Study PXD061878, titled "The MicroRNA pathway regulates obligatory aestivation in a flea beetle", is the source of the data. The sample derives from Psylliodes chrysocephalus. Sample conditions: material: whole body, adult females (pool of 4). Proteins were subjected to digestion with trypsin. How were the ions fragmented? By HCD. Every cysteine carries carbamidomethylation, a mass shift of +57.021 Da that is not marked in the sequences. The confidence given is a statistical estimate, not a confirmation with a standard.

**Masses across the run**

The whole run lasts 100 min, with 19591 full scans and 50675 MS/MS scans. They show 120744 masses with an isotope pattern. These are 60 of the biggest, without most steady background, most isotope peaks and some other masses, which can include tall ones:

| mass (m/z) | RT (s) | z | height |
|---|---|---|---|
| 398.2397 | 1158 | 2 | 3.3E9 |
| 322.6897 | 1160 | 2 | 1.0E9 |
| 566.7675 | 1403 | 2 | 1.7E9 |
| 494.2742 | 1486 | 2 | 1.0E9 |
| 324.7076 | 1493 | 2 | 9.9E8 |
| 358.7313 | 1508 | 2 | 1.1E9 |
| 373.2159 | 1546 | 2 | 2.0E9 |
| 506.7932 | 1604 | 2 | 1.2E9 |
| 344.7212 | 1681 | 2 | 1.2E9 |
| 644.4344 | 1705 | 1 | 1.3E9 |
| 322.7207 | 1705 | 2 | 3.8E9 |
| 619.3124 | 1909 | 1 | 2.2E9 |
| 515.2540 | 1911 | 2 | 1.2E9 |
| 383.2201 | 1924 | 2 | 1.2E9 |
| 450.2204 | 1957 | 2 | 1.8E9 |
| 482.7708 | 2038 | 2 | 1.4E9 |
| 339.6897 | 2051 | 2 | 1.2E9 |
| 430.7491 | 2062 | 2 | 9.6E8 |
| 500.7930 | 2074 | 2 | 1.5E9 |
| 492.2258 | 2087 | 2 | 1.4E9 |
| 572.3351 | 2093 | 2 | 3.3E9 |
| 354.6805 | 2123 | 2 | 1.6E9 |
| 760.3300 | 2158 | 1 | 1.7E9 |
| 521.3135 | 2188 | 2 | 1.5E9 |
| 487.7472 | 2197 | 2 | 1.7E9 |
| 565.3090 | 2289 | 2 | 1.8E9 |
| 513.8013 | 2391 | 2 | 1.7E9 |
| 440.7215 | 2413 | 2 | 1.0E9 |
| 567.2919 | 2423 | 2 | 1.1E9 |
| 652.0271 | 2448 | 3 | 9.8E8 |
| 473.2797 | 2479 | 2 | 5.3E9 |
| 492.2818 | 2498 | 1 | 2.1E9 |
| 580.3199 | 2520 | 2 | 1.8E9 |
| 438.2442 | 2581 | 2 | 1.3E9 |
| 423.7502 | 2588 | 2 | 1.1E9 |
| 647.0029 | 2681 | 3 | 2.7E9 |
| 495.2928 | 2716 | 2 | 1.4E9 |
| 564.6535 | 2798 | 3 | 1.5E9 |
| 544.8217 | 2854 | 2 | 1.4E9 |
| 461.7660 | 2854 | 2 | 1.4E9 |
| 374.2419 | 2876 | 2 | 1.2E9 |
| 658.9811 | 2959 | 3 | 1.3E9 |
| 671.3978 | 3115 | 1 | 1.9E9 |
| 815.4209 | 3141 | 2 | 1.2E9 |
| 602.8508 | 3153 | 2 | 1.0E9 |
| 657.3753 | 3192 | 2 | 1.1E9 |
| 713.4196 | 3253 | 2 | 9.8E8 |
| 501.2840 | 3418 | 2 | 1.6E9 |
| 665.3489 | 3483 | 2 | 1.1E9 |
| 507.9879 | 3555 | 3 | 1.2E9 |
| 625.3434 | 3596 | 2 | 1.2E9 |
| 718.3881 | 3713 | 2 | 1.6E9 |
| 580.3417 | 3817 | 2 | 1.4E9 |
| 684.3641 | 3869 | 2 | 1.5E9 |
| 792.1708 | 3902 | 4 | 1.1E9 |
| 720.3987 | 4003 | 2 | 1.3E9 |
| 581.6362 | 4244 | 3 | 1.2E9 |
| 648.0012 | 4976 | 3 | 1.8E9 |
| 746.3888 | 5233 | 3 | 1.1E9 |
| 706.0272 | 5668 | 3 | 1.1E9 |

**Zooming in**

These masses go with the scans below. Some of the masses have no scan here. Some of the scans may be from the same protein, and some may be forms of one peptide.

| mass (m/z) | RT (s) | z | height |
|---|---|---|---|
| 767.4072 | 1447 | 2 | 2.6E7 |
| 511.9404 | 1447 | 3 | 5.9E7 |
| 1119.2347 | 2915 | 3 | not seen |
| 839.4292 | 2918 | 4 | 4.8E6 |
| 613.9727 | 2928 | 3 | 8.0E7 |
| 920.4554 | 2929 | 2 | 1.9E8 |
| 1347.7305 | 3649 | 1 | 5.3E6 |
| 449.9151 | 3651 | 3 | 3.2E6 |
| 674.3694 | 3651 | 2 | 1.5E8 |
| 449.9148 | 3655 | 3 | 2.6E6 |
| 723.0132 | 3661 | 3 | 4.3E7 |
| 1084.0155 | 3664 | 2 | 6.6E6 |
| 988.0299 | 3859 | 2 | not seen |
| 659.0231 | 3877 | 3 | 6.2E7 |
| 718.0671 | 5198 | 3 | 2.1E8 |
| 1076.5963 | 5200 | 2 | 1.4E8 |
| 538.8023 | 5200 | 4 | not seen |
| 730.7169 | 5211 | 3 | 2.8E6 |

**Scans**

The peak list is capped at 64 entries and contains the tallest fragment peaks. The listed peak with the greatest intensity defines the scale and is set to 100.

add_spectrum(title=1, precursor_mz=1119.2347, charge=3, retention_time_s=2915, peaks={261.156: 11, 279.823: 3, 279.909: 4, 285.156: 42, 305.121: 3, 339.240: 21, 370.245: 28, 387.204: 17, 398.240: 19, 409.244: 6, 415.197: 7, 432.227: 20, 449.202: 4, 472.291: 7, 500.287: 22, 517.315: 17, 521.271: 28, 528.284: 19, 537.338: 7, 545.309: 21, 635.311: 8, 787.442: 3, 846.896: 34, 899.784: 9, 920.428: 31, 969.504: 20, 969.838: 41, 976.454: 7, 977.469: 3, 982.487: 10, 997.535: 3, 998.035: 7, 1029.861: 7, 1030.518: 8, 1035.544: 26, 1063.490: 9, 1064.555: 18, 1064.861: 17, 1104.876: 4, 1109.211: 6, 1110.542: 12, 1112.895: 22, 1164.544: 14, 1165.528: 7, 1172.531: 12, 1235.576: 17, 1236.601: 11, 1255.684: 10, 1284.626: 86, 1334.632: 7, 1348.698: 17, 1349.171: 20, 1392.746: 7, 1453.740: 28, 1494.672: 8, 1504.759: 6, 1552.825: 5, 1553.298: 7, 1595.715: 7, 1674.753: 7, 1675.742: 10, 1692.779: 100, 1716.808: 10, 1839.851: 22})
Candidates, best first: unidentified

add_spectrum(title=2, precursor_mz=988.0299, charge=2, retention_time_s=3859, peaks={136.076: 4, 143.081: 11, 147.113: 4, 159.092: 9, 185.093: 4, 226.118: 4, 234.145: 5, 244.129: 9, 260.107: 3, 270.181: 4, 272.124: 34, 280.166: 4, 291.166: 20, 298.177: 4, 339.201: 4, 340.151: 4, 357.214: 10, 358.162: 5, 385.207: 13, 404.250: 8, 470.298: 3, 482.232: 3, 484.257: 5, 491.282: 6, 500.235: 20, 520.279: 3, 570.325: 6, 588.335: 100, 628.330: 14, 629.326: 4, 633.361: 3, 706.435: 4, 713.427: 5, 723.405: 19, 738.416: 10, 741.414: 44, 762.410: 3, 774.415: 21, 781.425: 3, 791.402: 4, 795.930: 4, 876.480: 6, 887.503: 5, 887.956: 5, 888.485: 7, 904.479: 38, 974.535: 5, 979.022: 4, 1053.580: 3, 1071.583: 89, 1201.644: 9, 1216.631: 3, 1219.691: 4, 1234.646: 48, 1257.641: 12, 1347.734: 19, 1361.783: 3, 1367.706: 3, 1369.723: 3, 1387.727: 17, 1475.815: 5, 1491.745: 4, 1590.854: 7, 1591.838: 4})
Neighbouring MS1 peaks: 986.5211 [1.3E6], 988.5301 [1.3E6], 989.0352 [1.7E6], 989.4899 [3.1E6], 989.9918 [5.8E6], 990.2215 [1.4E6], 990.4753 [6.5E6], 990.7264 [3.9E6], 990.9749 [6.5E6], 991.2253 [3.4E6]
Candidates, best first:
- AAELDKLYPSLWPSIGSK 0.99
Marked peaks: 147.113 -> y1, 234.145 -> y2, 291.166 -> y3, 404.250 -> y4, 491.282 -> y5, 588.335 -> y6, 774.415 -> y7, 887.503 -> y8, 974.535 -> y9, 1071.583 -> y10, 1234.646 -> y11, 1347.734 -> y12, 1475.815 -> y13, 738.416 -> y13^2, 1590.854 -> y14, 795.930 -> y14^2, 143.081 -> b2, 272.124 -> b3, 385.207 -> b4, 500.235 -> b5, 628.330 -> b6, 741.414 -> b7, 904.479 -> b8, 1201.644 -> b11, 1387.727 -> b12, 570.325 -> y6-H2O, 1053.580 -> y10-H2O, 1216.631 -> y11-H2O, 723.405 -> b7-H2O, 1369.723 -> b12-H2O, 244.129 -> a3, 357.214 -> a4, 876.480 -> a8, 979.022 -> prec-H2O^2, 185.093 -> int. PS, 280.166 -> int. PSL-H2O, 298.177 -> int. PSL, 340.151 -> int. ELD-H2O, 358.162 -> int. ELD, 470.298 -> int. LDKL, 484.257 -> int. PSLW, 520.279 -> int. DKLY, 136.076 -> immonium Y, 159.092 -> immonium W

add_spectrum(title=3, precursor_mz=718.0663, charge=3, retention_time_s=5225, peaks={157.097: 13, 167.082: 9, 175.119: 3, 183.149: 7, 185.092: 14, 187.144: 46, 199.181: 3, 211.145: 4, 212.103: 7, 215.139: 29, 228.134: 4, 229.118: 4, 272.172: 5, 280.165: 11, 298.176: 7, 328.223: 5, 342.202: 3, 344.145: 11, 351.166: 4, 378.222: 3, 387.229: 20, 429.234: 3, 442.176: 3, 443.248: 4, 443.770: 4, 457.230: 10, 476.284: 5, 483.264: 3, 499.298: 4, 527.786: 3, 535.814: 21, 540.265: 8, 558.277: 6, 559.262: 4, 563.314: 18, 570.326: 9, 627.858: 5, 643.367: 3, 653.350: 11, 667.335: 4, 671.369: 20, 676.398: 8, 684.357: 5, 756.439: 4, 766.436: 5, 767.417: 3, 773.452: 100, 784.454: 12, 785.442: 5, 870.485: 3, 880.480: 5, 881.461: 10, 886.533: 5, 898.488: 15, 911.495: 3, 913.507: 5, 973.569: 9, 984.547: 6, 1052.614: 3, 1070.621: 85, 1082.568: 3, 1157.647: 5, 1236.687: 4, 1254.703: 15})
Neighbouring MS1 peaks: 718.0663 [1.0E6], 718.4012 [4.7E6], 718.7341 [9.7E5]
Candidates, best first:
- TLLDDLLNPSPSLPLSSITR 0.99
Marked peaks: 175.119 -> y1, 476.284 -> y4, 563.314 -> y5, 676.398 -> y6, 773.452 -> y7, 387.229 -> y7^2, 886.533 -> y8, 443.770 -> y8^2, 973.569 -> y9, 1070.621 -> y10, 535.814 -> y10^2, 1157.647 -> y11, 1254.703 -> y12, 627.858 -> y12^2, 215.139 -> b2, 328.223 -> b3, 443.248 -> b4, 558.277 -> b5, 898.488 -> b8, 1082.568 -> b10, 378.222 -> y7-H2O^2, 1052.614 -> y10-H2O, 570.326 -> y11-H2O^2, 1236.687 -> y12-H2O, 540.265 -> b5-H2O, 653.350 -> b6-H2O, 766.436 -> b7-H2O, 880.480 -> b8-H2O, 881.461 -> b8-NH3, 187.144 -> a2, 157.097 -> int. PS-CO, 167.082 -> int. PS-H2O, 183.149 -> int. LP-CO, 185.092 -> int. PS, 211.145 -> int. LP, 212.103 -> int. NP, 228.134 -> int. LN, 229.118 -> int. LD, 280.165 -> int. PSL-H2O, 298.176 -> int. PSL, 342.202 -> int. LLD, 344.145 -> int. LDD, 457.230 -> int. LLDD

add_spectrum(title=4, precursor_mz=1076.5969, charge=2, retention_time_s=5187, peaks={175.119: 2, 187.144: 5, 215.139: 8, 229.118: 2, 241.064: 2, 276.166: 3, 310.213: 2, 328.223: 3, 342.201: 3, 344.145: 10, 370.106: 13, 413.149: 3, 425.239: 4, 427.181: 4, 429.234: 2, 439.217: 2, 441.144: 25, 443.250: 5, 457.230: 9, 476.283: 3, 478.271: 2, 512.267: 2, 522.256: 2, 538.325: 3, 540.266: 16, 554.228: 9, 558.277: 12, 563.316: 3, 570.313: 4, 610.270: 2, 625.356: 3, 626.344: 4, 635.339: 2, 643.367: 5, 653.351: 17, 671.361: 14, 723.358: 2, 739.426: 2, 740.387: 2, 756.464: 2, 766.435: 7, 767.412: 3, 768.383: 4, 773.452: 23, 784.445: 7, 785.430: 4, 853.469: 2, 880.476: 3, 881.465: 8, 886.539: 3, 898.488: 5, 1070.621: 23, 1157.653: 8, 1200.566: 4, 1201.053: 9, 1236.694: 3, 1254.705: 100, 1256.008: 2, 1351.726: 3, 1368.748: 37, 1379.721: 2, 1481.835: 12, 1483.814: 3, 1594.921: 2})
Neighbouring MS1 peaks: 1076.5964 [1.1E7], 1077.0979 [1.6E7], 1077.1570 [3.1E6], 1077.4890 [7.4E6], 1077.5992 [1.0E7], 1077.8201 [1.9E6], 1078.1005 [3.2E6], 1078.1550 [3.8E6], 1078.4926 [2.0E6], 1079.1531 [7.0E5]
Same neutral mass as scan 3, at another charge. Shared peaks include scan 3's y1, y4, y5, y7, y8, y10, y11 and y12.
Candidates, best first:
- TLLDDLLNPSPSLPLSSITR 0.99
Marked peaks: 175.119 -> y1, 276.166 -> y2, 476.283 -> y4, 563.316 -> y5, 773.452 -> y7, 886.539 -> y8, 1070.621 -> y10, 1157.653 -> y11, 1254.705 -> y12, 1368.748 -> y13, 1481.835 -> y14, 1594.921 -> y15, 215.139 -> b2, 328.223 -> b3, 443.250 -> b4, 558.277 -> b5, 671.361 -> b6, 784.445 -> b7, 898.488 -> b8, 1236.694 -> y12-H2O, 1351.726 -> y13-NH3, 310.213 -> b3-H2O, 425.239 -> b4-H2O, 540.266 -> b5-H2O, 653.351 -> b6-H2O, 766.435 -> b7-H2O, 880.476 -> b8-H2O, 881.465 -> b8-NH3, 187.144 -> a2, 643.367 -> a6, 229.118 -> int. LD, 342.201 -> int. LLD, 344.145 -> int. LDD, 457.230 -> int. LLDD

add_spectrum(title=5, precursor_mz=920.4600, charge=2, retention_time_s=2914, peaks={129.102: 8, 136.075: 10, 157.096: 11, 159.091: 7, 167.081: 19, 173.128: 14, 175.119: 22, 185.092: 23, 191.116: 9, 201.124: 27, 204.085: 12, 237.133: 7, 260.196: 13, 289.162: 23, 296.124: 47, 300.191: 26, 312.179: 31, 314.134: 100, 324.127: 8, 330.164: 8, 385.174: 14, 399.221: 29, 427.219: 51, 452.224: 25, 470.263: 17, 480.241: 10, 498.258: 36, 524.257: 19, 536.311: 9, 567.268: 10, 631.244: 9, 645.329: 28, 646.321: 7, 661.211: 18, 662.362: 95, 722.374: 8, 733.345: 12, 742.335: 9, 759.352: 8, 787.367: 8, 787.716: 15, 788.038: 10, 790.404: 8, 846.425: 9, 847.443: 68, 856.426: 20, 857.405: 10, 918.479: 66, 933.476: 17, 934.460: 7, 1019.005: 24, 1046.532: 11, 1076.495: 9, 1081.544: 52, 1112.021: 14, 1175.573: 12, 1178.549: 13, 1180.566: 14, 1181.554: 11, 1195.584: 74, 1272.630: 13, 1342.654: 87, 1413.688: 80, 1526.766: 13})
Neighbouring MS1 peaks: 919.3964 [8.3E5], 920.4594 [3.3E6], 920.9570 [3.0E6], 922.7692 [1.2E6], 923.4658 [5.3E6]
Candidates, best first:
- PSEIAFNYAGQPIYNR 0.99
Marked peaks: 175.119 -> y1, 289.162 -> y2, 452.224 -> y3, 662.362 -> y5, 847.443 -> y7, 918.479 -> y8, 1081.544 -> y9, 1195.584 -> y10, 1342.654 -> y11, 1413.688 -> y12, 1526.766 -> y13, 185.092 -> b2, 314.134 -> b3, 427.219 -> b4, 498.258 -> b5, 645.329 -> b6, 1178.549 -> b11, 167.081 -> b2-H2O, 296.124 -> b3-H2O, 480.241 -> b5-H2O, 742.335 -> b7-NH3, 157.096 -> a2, 399.221 -> a4, 470.263 -> a5, 330.164 -> int. SEI, 136.075 -> immonium Y

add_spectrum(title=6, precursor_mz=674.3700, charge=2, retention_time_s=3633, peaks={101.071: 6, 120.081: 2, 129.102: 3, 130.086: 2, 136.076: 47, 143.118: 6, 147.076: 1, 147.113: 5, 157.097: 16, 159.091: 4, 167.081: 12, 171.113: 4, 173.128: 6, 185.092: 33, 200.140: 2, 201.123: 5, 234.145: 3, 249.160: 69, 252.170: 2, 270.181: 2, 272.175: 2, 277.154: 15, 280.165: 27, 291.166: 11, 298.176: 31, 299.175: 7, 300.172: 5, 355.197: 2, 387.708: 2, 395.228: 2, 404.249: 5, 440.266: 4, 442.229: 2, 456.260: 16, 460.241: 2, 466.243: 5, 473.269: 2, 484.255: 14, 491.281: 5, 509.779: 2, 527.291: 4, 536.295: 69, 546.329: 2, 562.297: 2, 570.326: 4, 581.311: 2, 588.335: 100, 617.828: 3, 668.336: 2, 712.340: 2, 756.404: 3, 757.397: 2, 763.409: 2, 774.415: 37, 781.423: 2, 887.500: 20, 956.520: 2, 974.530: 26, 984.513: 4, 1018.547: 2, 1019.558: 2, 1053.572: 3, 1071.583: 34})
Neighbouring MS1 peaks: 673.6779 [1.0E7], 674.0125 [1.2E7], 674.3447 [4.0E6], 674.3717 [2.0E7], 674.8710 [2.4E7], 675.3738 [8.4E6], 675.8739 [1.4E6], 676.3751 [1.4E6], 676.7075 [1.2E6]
Relative to scan 2, the neutral mass is about 627.32 Da lighter. Recurring here: that scan's y3, y4, y5, y6, y7, y8, y9 and y10. Shifted by that mass: scan 2's b8 to 277.154 (b2 here).
Candidates, best first:
- LYPSLWPSIGSK 0.99
Marked peaks: 147.113 -> y1, 234.145 -> y2, 291.166 -> y3, 404.249 -> y4, 491.281 -> y5, 588.335 -> y6, 774.415 -> y7, 387.708 -> y7^2, 887.500 -> y8, 974.530 -> y9, 1071.583 -> y10, 536.295 -> y10^2, 617.828 -> y11^2, 277.154 -> b2, 129.102 -> y1-H2O, 130.086 -> y1-NH3, 473.269 -> y5-H2O, 570.326 -> y6-H2O, 756.404 -> y7-H2O, 956.520 -> y9-H2O, 1053.572 -> y10-H2O, 527.291 -> y10-H2O^2, 249.160 -> a2, 143.118 -> int. IG-CO, 157.097 -> int. PS-CO, 167.081 -> int. PS-H2O, 171.113 -> int. IG, 173.128 -> int. SL-CO, 185.092 -> int. PS, 201.123 -> int. SL, 272.175 -> int. LW-CO, 280.165 -> int. PSL-H2O, 298.176 -> int. PSL, 300.172 -> int. LW, 355.197 -> int. PSIG, 442.229 -> int. PSIGS, 484.255 -> int. PSLW, 581.311 -> int. PSLWP, 668.336 -> int. PSLWPS, 136.076 -> immonium Y, 159.091 -> immonium W

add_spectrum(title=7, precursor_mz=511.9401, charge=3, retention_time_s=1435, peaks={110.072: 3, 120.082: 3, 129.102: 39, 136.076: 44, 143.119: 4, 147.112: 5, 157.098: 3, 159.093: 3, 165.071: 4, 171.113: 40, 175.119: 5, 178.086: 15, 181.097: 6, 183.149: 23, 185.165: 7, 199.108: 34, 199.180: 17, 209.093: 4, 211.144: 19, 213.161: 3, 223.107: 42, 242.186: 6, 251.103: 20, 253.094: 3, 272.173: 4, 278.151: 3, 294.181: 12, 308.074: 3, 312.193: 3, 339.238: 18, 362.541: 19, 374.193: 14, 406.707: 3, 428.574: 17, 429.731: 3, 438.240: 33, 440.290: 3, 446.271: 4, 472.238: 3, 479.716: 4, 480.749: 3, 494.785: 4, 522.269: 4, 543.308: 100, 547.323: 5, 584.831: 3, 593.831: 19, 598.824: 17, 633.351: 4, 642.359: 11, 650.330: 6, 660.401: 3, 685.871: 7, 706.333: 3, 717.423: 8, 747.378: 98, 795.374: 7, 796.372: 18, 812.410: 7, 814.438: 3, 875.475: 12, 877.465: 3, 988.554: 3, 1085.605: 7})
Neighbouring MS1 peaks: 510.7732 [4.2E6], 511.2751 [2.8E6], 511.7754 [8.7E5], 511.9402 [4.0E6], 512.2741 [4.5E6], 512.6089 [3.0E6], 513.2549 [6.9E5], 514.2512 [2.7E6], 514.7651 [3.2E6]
Candidates, best first:
- YSPTPIKPGAYSPR 0.99
Marked peaks: 175.119 -> y1, 272.173 -> y2, 522.269 -> y4, 650.330 -> y6, 747.378 -> y7, 374.193 -> y7^2, 875.475 -> y8, 438.240 -> y8^2, 988.554 -> y9, 494.785 -> y9^2, 1085.605 -> y10, 543.308 -> y10^2, 593.831 -> y11^2, 642.359 -> y12^2, 428.574 -> y12^3, 685.871 -> y13^2, 251.103 -> b2, 429.731 -> y8-NH3^2, 584.831 -> y11-H2O^2, 633.351 -> y12-H2O^2, 223.107 -> a2, 171.113 -> int. PT-CO, 181.097 -> int. PT-H2O, 183.149 -> int. PI-CO, 199.108 -> int. PT, 211.144 -> int. PI, 242.186 -> int. IK, 294.181 -> int. TPI-H2O, 312.193 -> int. TPI, 339.238 -> int. PIK, 136.076 -> immonium Y

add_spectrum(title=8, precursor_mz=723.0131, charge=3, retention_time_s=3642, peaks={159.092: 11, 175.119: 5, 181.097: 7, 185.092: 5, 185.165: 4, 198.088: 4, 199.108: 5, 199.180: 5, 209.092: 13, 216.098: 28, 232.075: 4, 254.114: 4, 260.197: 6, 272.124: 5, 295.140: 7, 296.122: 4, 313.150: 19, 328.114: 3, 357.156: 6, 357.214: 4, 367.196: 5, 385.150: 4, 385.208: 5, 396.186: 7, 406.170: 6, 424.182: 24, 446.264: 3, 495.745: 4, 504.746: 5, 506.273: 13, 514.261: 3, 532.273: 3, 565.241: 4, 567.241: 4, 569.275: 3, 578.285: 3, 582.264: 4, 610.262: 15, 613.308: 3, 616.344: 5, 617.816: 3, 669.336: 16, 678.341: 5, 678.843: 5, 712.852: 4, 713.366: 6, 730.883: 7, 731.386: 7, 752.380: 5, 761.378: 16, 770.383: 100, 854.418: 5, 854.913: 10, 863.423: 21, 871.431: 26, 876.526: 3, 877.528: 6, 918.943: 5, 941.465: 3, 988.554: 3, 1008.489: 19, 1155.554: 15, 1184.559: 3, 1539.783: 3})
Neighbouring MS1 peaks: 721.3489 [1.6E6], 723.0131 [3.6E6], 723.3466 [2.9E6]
Candidates, best first:
- EPSQWPSSIFHTTYPFSR 0.99
Marked peaks: 175.119 -> y1, 506.273 -> y4, 669.336 -> y5, 770.383 -> y6, 871.431 -> y7, 1008.489 -> y8, 504.746 -> y8^2, 1155.554 -> y9, 578.285 -> y9^2, 678.341 -> y11^2, 863.423 -> y14^2, 752.380 -> y6-H2O, 495.745 -> y8-H2O^2, 569.275 -> y9-H2O^2, 712.852 -> y12-H2O^2, 761.378 -> y13-H2O^2, 854.913 -> y14-NH3^2, 918.943 -> y15-NH3^2, 209.092 -> b2-H2O, 296.122 -> b3-H2O, 424.182 -> b4-H2O, 610.262 -> b5-H2O, 199.108 -> a2, 185.092 -> int. PS, 198.088 -> int. SQ-H2O, 216.098 -> int. SQ, 254.114 -> int. PSS-H2O, 272.124 -> int. PSS, 295.140 -> int. PSQ-H2O, 313.150 -> int. PSQ, 385.208 -> int. PSSI, 532.273 -> int. PSSIF, 159.092 -> immonium W, 678.843 -> y11^2+i

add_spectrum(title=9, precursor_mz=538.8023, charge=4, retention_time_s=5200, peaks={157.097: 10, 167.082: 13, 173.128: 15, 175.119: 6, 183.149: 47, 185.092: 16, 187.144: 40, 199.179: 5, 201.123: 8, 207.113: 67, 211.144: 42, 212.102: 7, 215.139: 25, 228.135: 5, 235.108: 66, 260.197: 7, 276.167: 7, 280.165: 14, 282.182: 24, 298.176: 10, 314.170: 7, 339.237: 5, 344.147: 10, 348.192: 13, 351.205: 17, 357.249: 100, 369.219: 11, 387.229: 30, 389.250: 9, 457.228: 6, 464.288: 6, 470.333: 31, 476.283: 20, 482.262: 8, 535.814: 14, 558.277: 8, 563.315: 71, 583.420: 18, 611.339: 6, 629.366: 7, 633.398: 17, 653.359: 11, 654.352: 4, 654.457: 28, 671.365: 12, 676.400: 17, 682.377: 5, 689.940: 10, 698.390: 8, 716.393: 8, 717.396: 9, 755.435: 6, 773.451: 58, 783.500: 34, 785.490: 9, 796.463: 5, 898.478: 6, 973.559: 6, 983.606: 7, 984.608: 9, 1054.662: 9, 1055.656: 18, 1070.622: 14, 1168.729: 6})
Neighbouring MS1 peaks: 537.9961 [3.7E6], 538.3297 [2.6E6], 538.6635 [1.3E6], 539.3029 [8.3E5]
Same neutral mass as scan 4, at another charge and at about the same time. Shared peaks include scan 4's b5, b6, y1, y2, y4, y5, y7 and y10.
Candidates, best first:
- TLLDDLLNPSPSLPLSSITR 0.99
Marked peaks: 175.119 -> y1, 276.167 -> y2, 389.250 -> y3, 476.283 -> y4, 563.315 -> y5, 676.400 -> y6, 773.451 -> y7, 387.229 -> y7^2, 973.559 -> y9, 1070.622 -> y10, 535.814 -> y10^2, 215.139 -> b2, 558.277 -> b5, 671.365 -> b6, 755.435 -> y7-H2O, 187.144 -> a2, 280.165 -> int. PSL-H2O, 298.176 -> int. PSL, 344.147 -> int. LDD, 457.228 -> int. LLDD, 482.262 -> int. PSPSL

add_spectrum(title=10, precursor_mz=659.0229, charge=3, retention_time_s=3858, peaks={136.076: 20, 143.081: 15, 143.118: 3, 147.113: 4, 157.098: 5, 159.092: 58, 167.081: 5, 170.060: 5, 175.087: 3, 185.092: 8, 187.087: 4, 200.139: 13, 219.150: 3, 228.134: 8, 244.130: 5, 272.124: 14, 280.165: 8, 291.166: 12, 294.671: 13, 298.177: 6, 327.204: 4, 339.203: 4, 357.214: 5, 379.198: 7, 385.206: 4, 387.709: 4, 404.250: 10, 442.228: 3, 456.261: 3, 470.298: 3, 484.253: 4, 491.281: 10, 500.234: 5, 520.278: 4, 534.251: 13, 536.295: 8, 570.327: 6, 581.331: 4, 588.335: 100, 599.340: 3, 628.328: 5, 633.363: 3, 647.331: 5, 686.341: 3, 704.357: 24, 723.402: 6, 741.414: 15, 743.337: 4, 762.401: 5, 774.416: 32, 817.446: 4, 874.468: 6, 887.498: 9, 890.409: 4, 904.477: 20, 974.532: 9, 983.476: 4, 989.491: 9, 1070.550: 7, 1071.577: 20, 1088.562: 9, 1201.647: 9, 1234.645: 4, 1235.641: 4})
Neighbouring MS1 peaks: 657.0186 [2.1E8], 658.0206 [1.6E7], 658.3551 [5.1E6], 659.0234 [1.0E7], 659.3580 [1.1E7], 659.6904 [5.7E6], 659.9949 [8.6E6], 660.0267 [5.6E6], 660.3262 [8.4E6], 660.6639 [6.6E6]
The same neutral mass as scan 2, in a different charge state and at about the same time. The peaks in common include scan 2's y4, y5, y6, y7, y8, y9, y10 and y11.
Candidates, best first:
- AAELDKLYPSLWPSIGSK 0.99
Marked peaks: 147.113 -> y1, 291.166 -> y3, 404.250 -> y4, 491.281 -> y5, 588.335 -> y6, 294.671 -> y6^2, 774.416 -> y7, 387.709 -> y7^2, 887.498 -> y8, 974.532 -> y9, 1071.577 -> y10, 536.295 -> y10^2, 1234.645 -> y11, 143.081 -> b2, 272.124 -> b3, 385.206 -> b4, 500.234 -> b5, 628.328 -> b6, 741.414 -> b7, 904.477 -> b8, 1088.562 -> b10, 1201.647 -> b11, 570.327 -> y6-H2O, 379.198 -> y7-NH3^2, 723.402 -> b7-H2O, 1070.550 -> b10-H2O, 244.130 -> a3, 357.214 -> a4, 157.098 -> int. PS-CO, 167.081 -> int. PS-H2O, 185.092 -> int. PS, 280.165 -> int. PSL-H2O, 298.177 -> int. PSL, 442.228 -> int. PSIGS, 470.298 -> int. LDKL, 484.253 -> int. PSLW, 520.278 -> int. DKLY, 136.076 -> immonium Y, 159.092 -> immonium W, 1235.641 -> y11+i
Looks chimeric with: NIVACGAGFVDGLGLGDNTK (3+, m/z 659.99): 228.134 -> b2, 327.204 -> b3, 534.251 -> y5, 647.331 -> y6, 704.357 -> y7, 817.446 -> y8, 874.468 -> y9, 989.491 -> b10

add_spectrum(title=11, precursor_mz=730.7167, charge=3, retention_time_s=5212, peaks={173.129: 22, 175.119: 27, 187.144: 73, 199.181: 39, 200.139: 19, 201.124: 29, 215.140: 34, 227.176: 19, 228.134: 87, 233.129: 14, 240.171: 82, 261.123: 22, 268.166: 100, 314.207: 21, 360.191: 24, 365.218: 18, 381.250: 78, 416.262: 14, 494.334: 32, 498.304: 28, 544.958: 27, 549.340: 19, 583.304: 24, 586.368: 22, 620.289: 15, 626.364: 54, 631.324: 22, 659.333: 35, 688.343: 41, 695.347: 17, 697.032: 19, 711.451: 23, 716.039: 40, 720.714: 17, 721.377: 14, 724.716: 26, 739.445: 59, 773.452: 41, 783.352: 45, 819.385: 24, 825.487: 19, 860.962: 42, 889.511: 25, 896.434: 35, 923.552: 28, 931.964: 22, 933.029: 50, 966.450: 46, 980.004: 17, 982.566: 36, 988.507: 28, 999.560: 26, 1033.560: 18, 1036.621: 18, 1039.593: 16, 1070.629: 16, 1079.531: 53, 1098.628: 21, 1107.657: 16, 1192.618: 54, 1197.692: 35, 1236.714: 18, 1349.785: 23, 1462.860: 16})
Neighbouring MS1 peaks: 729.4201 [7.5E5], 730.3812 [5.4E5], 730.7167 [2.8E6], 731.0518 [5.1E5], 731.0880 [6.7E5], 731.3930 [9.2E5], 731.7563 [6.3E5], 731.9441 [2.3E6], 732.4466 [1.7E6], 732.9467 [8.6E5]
Candidates, best first:
- TLLDDLLNPSPSLPLSSITR + a calcium ion in place of two protons (+37.947 Da) (site open) 0.40
Marked peaks: 175.119 -> y1, 773.452 -> y7, 1070.629 -> y10, 931.964 -> y17^2, 988.507 -> y18^2, 697.032 -> y19^3, 215.140 -> b2, 980.004 -> y18-NH3^2, 187.144 -> a2, 724.716 -> prec-H2O^3

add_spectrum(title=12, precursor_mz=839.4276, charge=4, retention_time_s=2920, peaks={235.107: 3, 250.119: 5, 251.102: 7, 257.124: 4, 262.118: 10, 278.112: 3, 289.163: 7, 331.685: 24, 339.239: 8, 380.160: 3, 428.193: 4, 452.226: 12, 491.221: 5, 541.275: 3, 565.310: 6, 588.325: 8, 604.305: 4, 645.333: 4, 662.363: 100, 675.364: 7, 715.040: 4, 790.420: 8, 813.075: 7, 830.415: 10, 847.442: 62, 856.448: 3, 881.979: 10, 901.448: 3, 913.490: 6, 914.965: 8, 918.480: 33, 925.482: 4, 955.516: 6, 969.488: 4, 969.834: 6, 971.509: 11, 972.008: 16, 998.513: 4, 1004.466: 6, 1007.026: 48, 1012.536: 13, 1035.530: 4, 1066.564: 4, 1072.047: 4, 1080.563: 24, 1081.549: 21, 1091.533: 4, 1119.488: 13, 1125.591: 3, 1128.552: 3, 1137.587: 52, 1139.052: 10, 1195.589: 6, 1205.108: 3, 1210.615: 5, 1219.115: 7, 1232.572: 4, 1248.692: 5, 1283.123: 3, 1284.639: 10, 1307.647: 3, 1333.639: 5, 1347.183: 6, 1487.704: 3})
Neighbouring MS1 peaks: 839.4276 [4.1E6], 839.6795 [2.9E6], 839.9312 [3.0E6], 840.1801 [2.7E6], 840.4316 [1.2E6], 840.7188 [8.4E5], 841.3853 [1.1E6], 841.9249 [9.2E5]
Compared with scan 5, this peptide measures about 1514.78 Da heavier. Recurring here: scan 5's y2, y3, y5, y7, y8, y9 and y10.
Candidates, best first:
- YSPTPIKPGAYSPRPSEIAFNYAGQPIYNR 0.99
Marked peaks: 289.163 -> y2, 452.226 -> y3, 565.310 -> y4, 662.363 -> y5, 331.685 -> y5^2, 790.420 -> y6, 847.442 -> y7, 918.480 -> y8, 1081.549 -> y9, 541.275 -> y9^2, 1195.589 -> y10, 998.513 -> y17^2, 1284.639 -> y23^2, 1035.530 -> y28^3, 251.102 -> b2, 1012.536 -> b10, 914.965 -> b17^2, 971.509 -> b18^2, 1007.026 -> b19^2, 1080.563 -> b20^2, 1137.587 -> b21^2, 1219.115 -> b22^2, 813.075 -> b22^3, 1347.183 -> b25^2, 645.333 -> y5-NH3, 830.415 -> y7-NH3, 901.448 -> y8-NH3, 1072.047 -> b20-NH3^2, 1210.615 -> b22-NH3^2, 235.107 -> int. AY, 250.119 -> int. NY-CO, 257.124 -> int. AGQ, 262.118 -> int. FN, 278.112 -> int. NY, 339.239 -> int. PIK, 972.008 -> b18^2+i

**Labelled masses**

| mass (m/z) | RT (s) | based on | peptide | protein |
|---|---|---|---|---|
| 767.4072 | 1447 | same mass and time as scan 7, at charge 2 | YSPTPIKPGAYSPR | Myofilin (A0A9P0D7X3) |
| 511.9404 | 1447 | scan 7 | YSPTPIKPGAYSPR | Myofilin (A0A9P0D7X3) |
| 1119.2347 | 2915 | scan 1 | not assigned | - |
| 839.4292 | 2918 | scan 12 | YSPTPIKPGAYSPRPSEIAFNYAGQPIYNR | Myofilin (A0A9P0D7X3) |
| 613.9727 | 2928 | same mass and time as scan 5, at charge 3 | PSEIAFNYAGQPIYNR | Myofilin (A0A9P0D7X3) |
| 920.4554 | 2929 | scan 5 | PSEIAFNYAGQPIYNR | Myofilin (A0A9P0D7X3) |
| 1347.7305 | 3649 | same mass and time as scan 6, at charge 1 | LYPSLWPSIGSK | Myofilin (A0A9P0D7X3) |
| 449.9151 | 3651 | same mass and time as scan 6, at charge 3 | LYPSLWPSIGSK | Myofilin (A0A9P0D7X3) |
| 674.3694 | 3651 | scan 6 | LYPSLWPSIGSK | Myofilin (A0A9P0D7X3) |
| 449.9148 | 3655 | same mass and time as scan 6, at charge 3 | LYPSLWPSIGSK | Myofilin (A0A9P0D7X3) |
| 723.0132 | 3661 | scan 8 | EPSQWPSSIFHTTYPFSR | Myofilin (A0A9P0D7X3) |
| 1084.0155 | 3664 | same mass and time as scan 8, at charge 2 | EPSQWPSSIFHTTYPFSR | Myofilin (A0A9P0D7X3) |
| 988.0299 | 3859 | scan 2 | AAELDKLYPSLWPSIGSK | Myofilin (A0A9P0D7X3) |
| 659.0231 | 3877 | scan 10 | AAELDKLYPSLWPSIGSK | Myofilin (A0A9P0D7X3) |
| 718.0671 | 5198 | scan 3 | TLLDDLLNPSPSLPLSSITR | Myofilin (A0A9P0D7X3) |
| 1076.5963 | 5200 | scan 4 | TLLDDLLNPSPSLPLSSITR | Myofilin (A0A9P0D7X3) |
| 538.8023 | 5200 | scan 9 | TLLDDLLNPSPSLPLSSITR | Myofilin (A0A9P0D7X3) |
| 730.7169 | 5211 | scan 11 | TLLDDLLNPSPSLPLSSITR plus a calcium ion in place of two protons (+37.947 Da), site not determined (only a guess) | Myofilin (A0A9P0D7X3), if the peptide is right |

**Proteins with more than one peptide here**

- Scans 2, 3, 4, 5, 6, 7, 8, 9, 10 and 12: 7 peptides of Myofilin (PSYICH_LOCUS15409, A0A9P0D7X3). These scans cover residues 140-157, 188-235 and 243-262 of its 313 residues. Scan 11 may belong here too.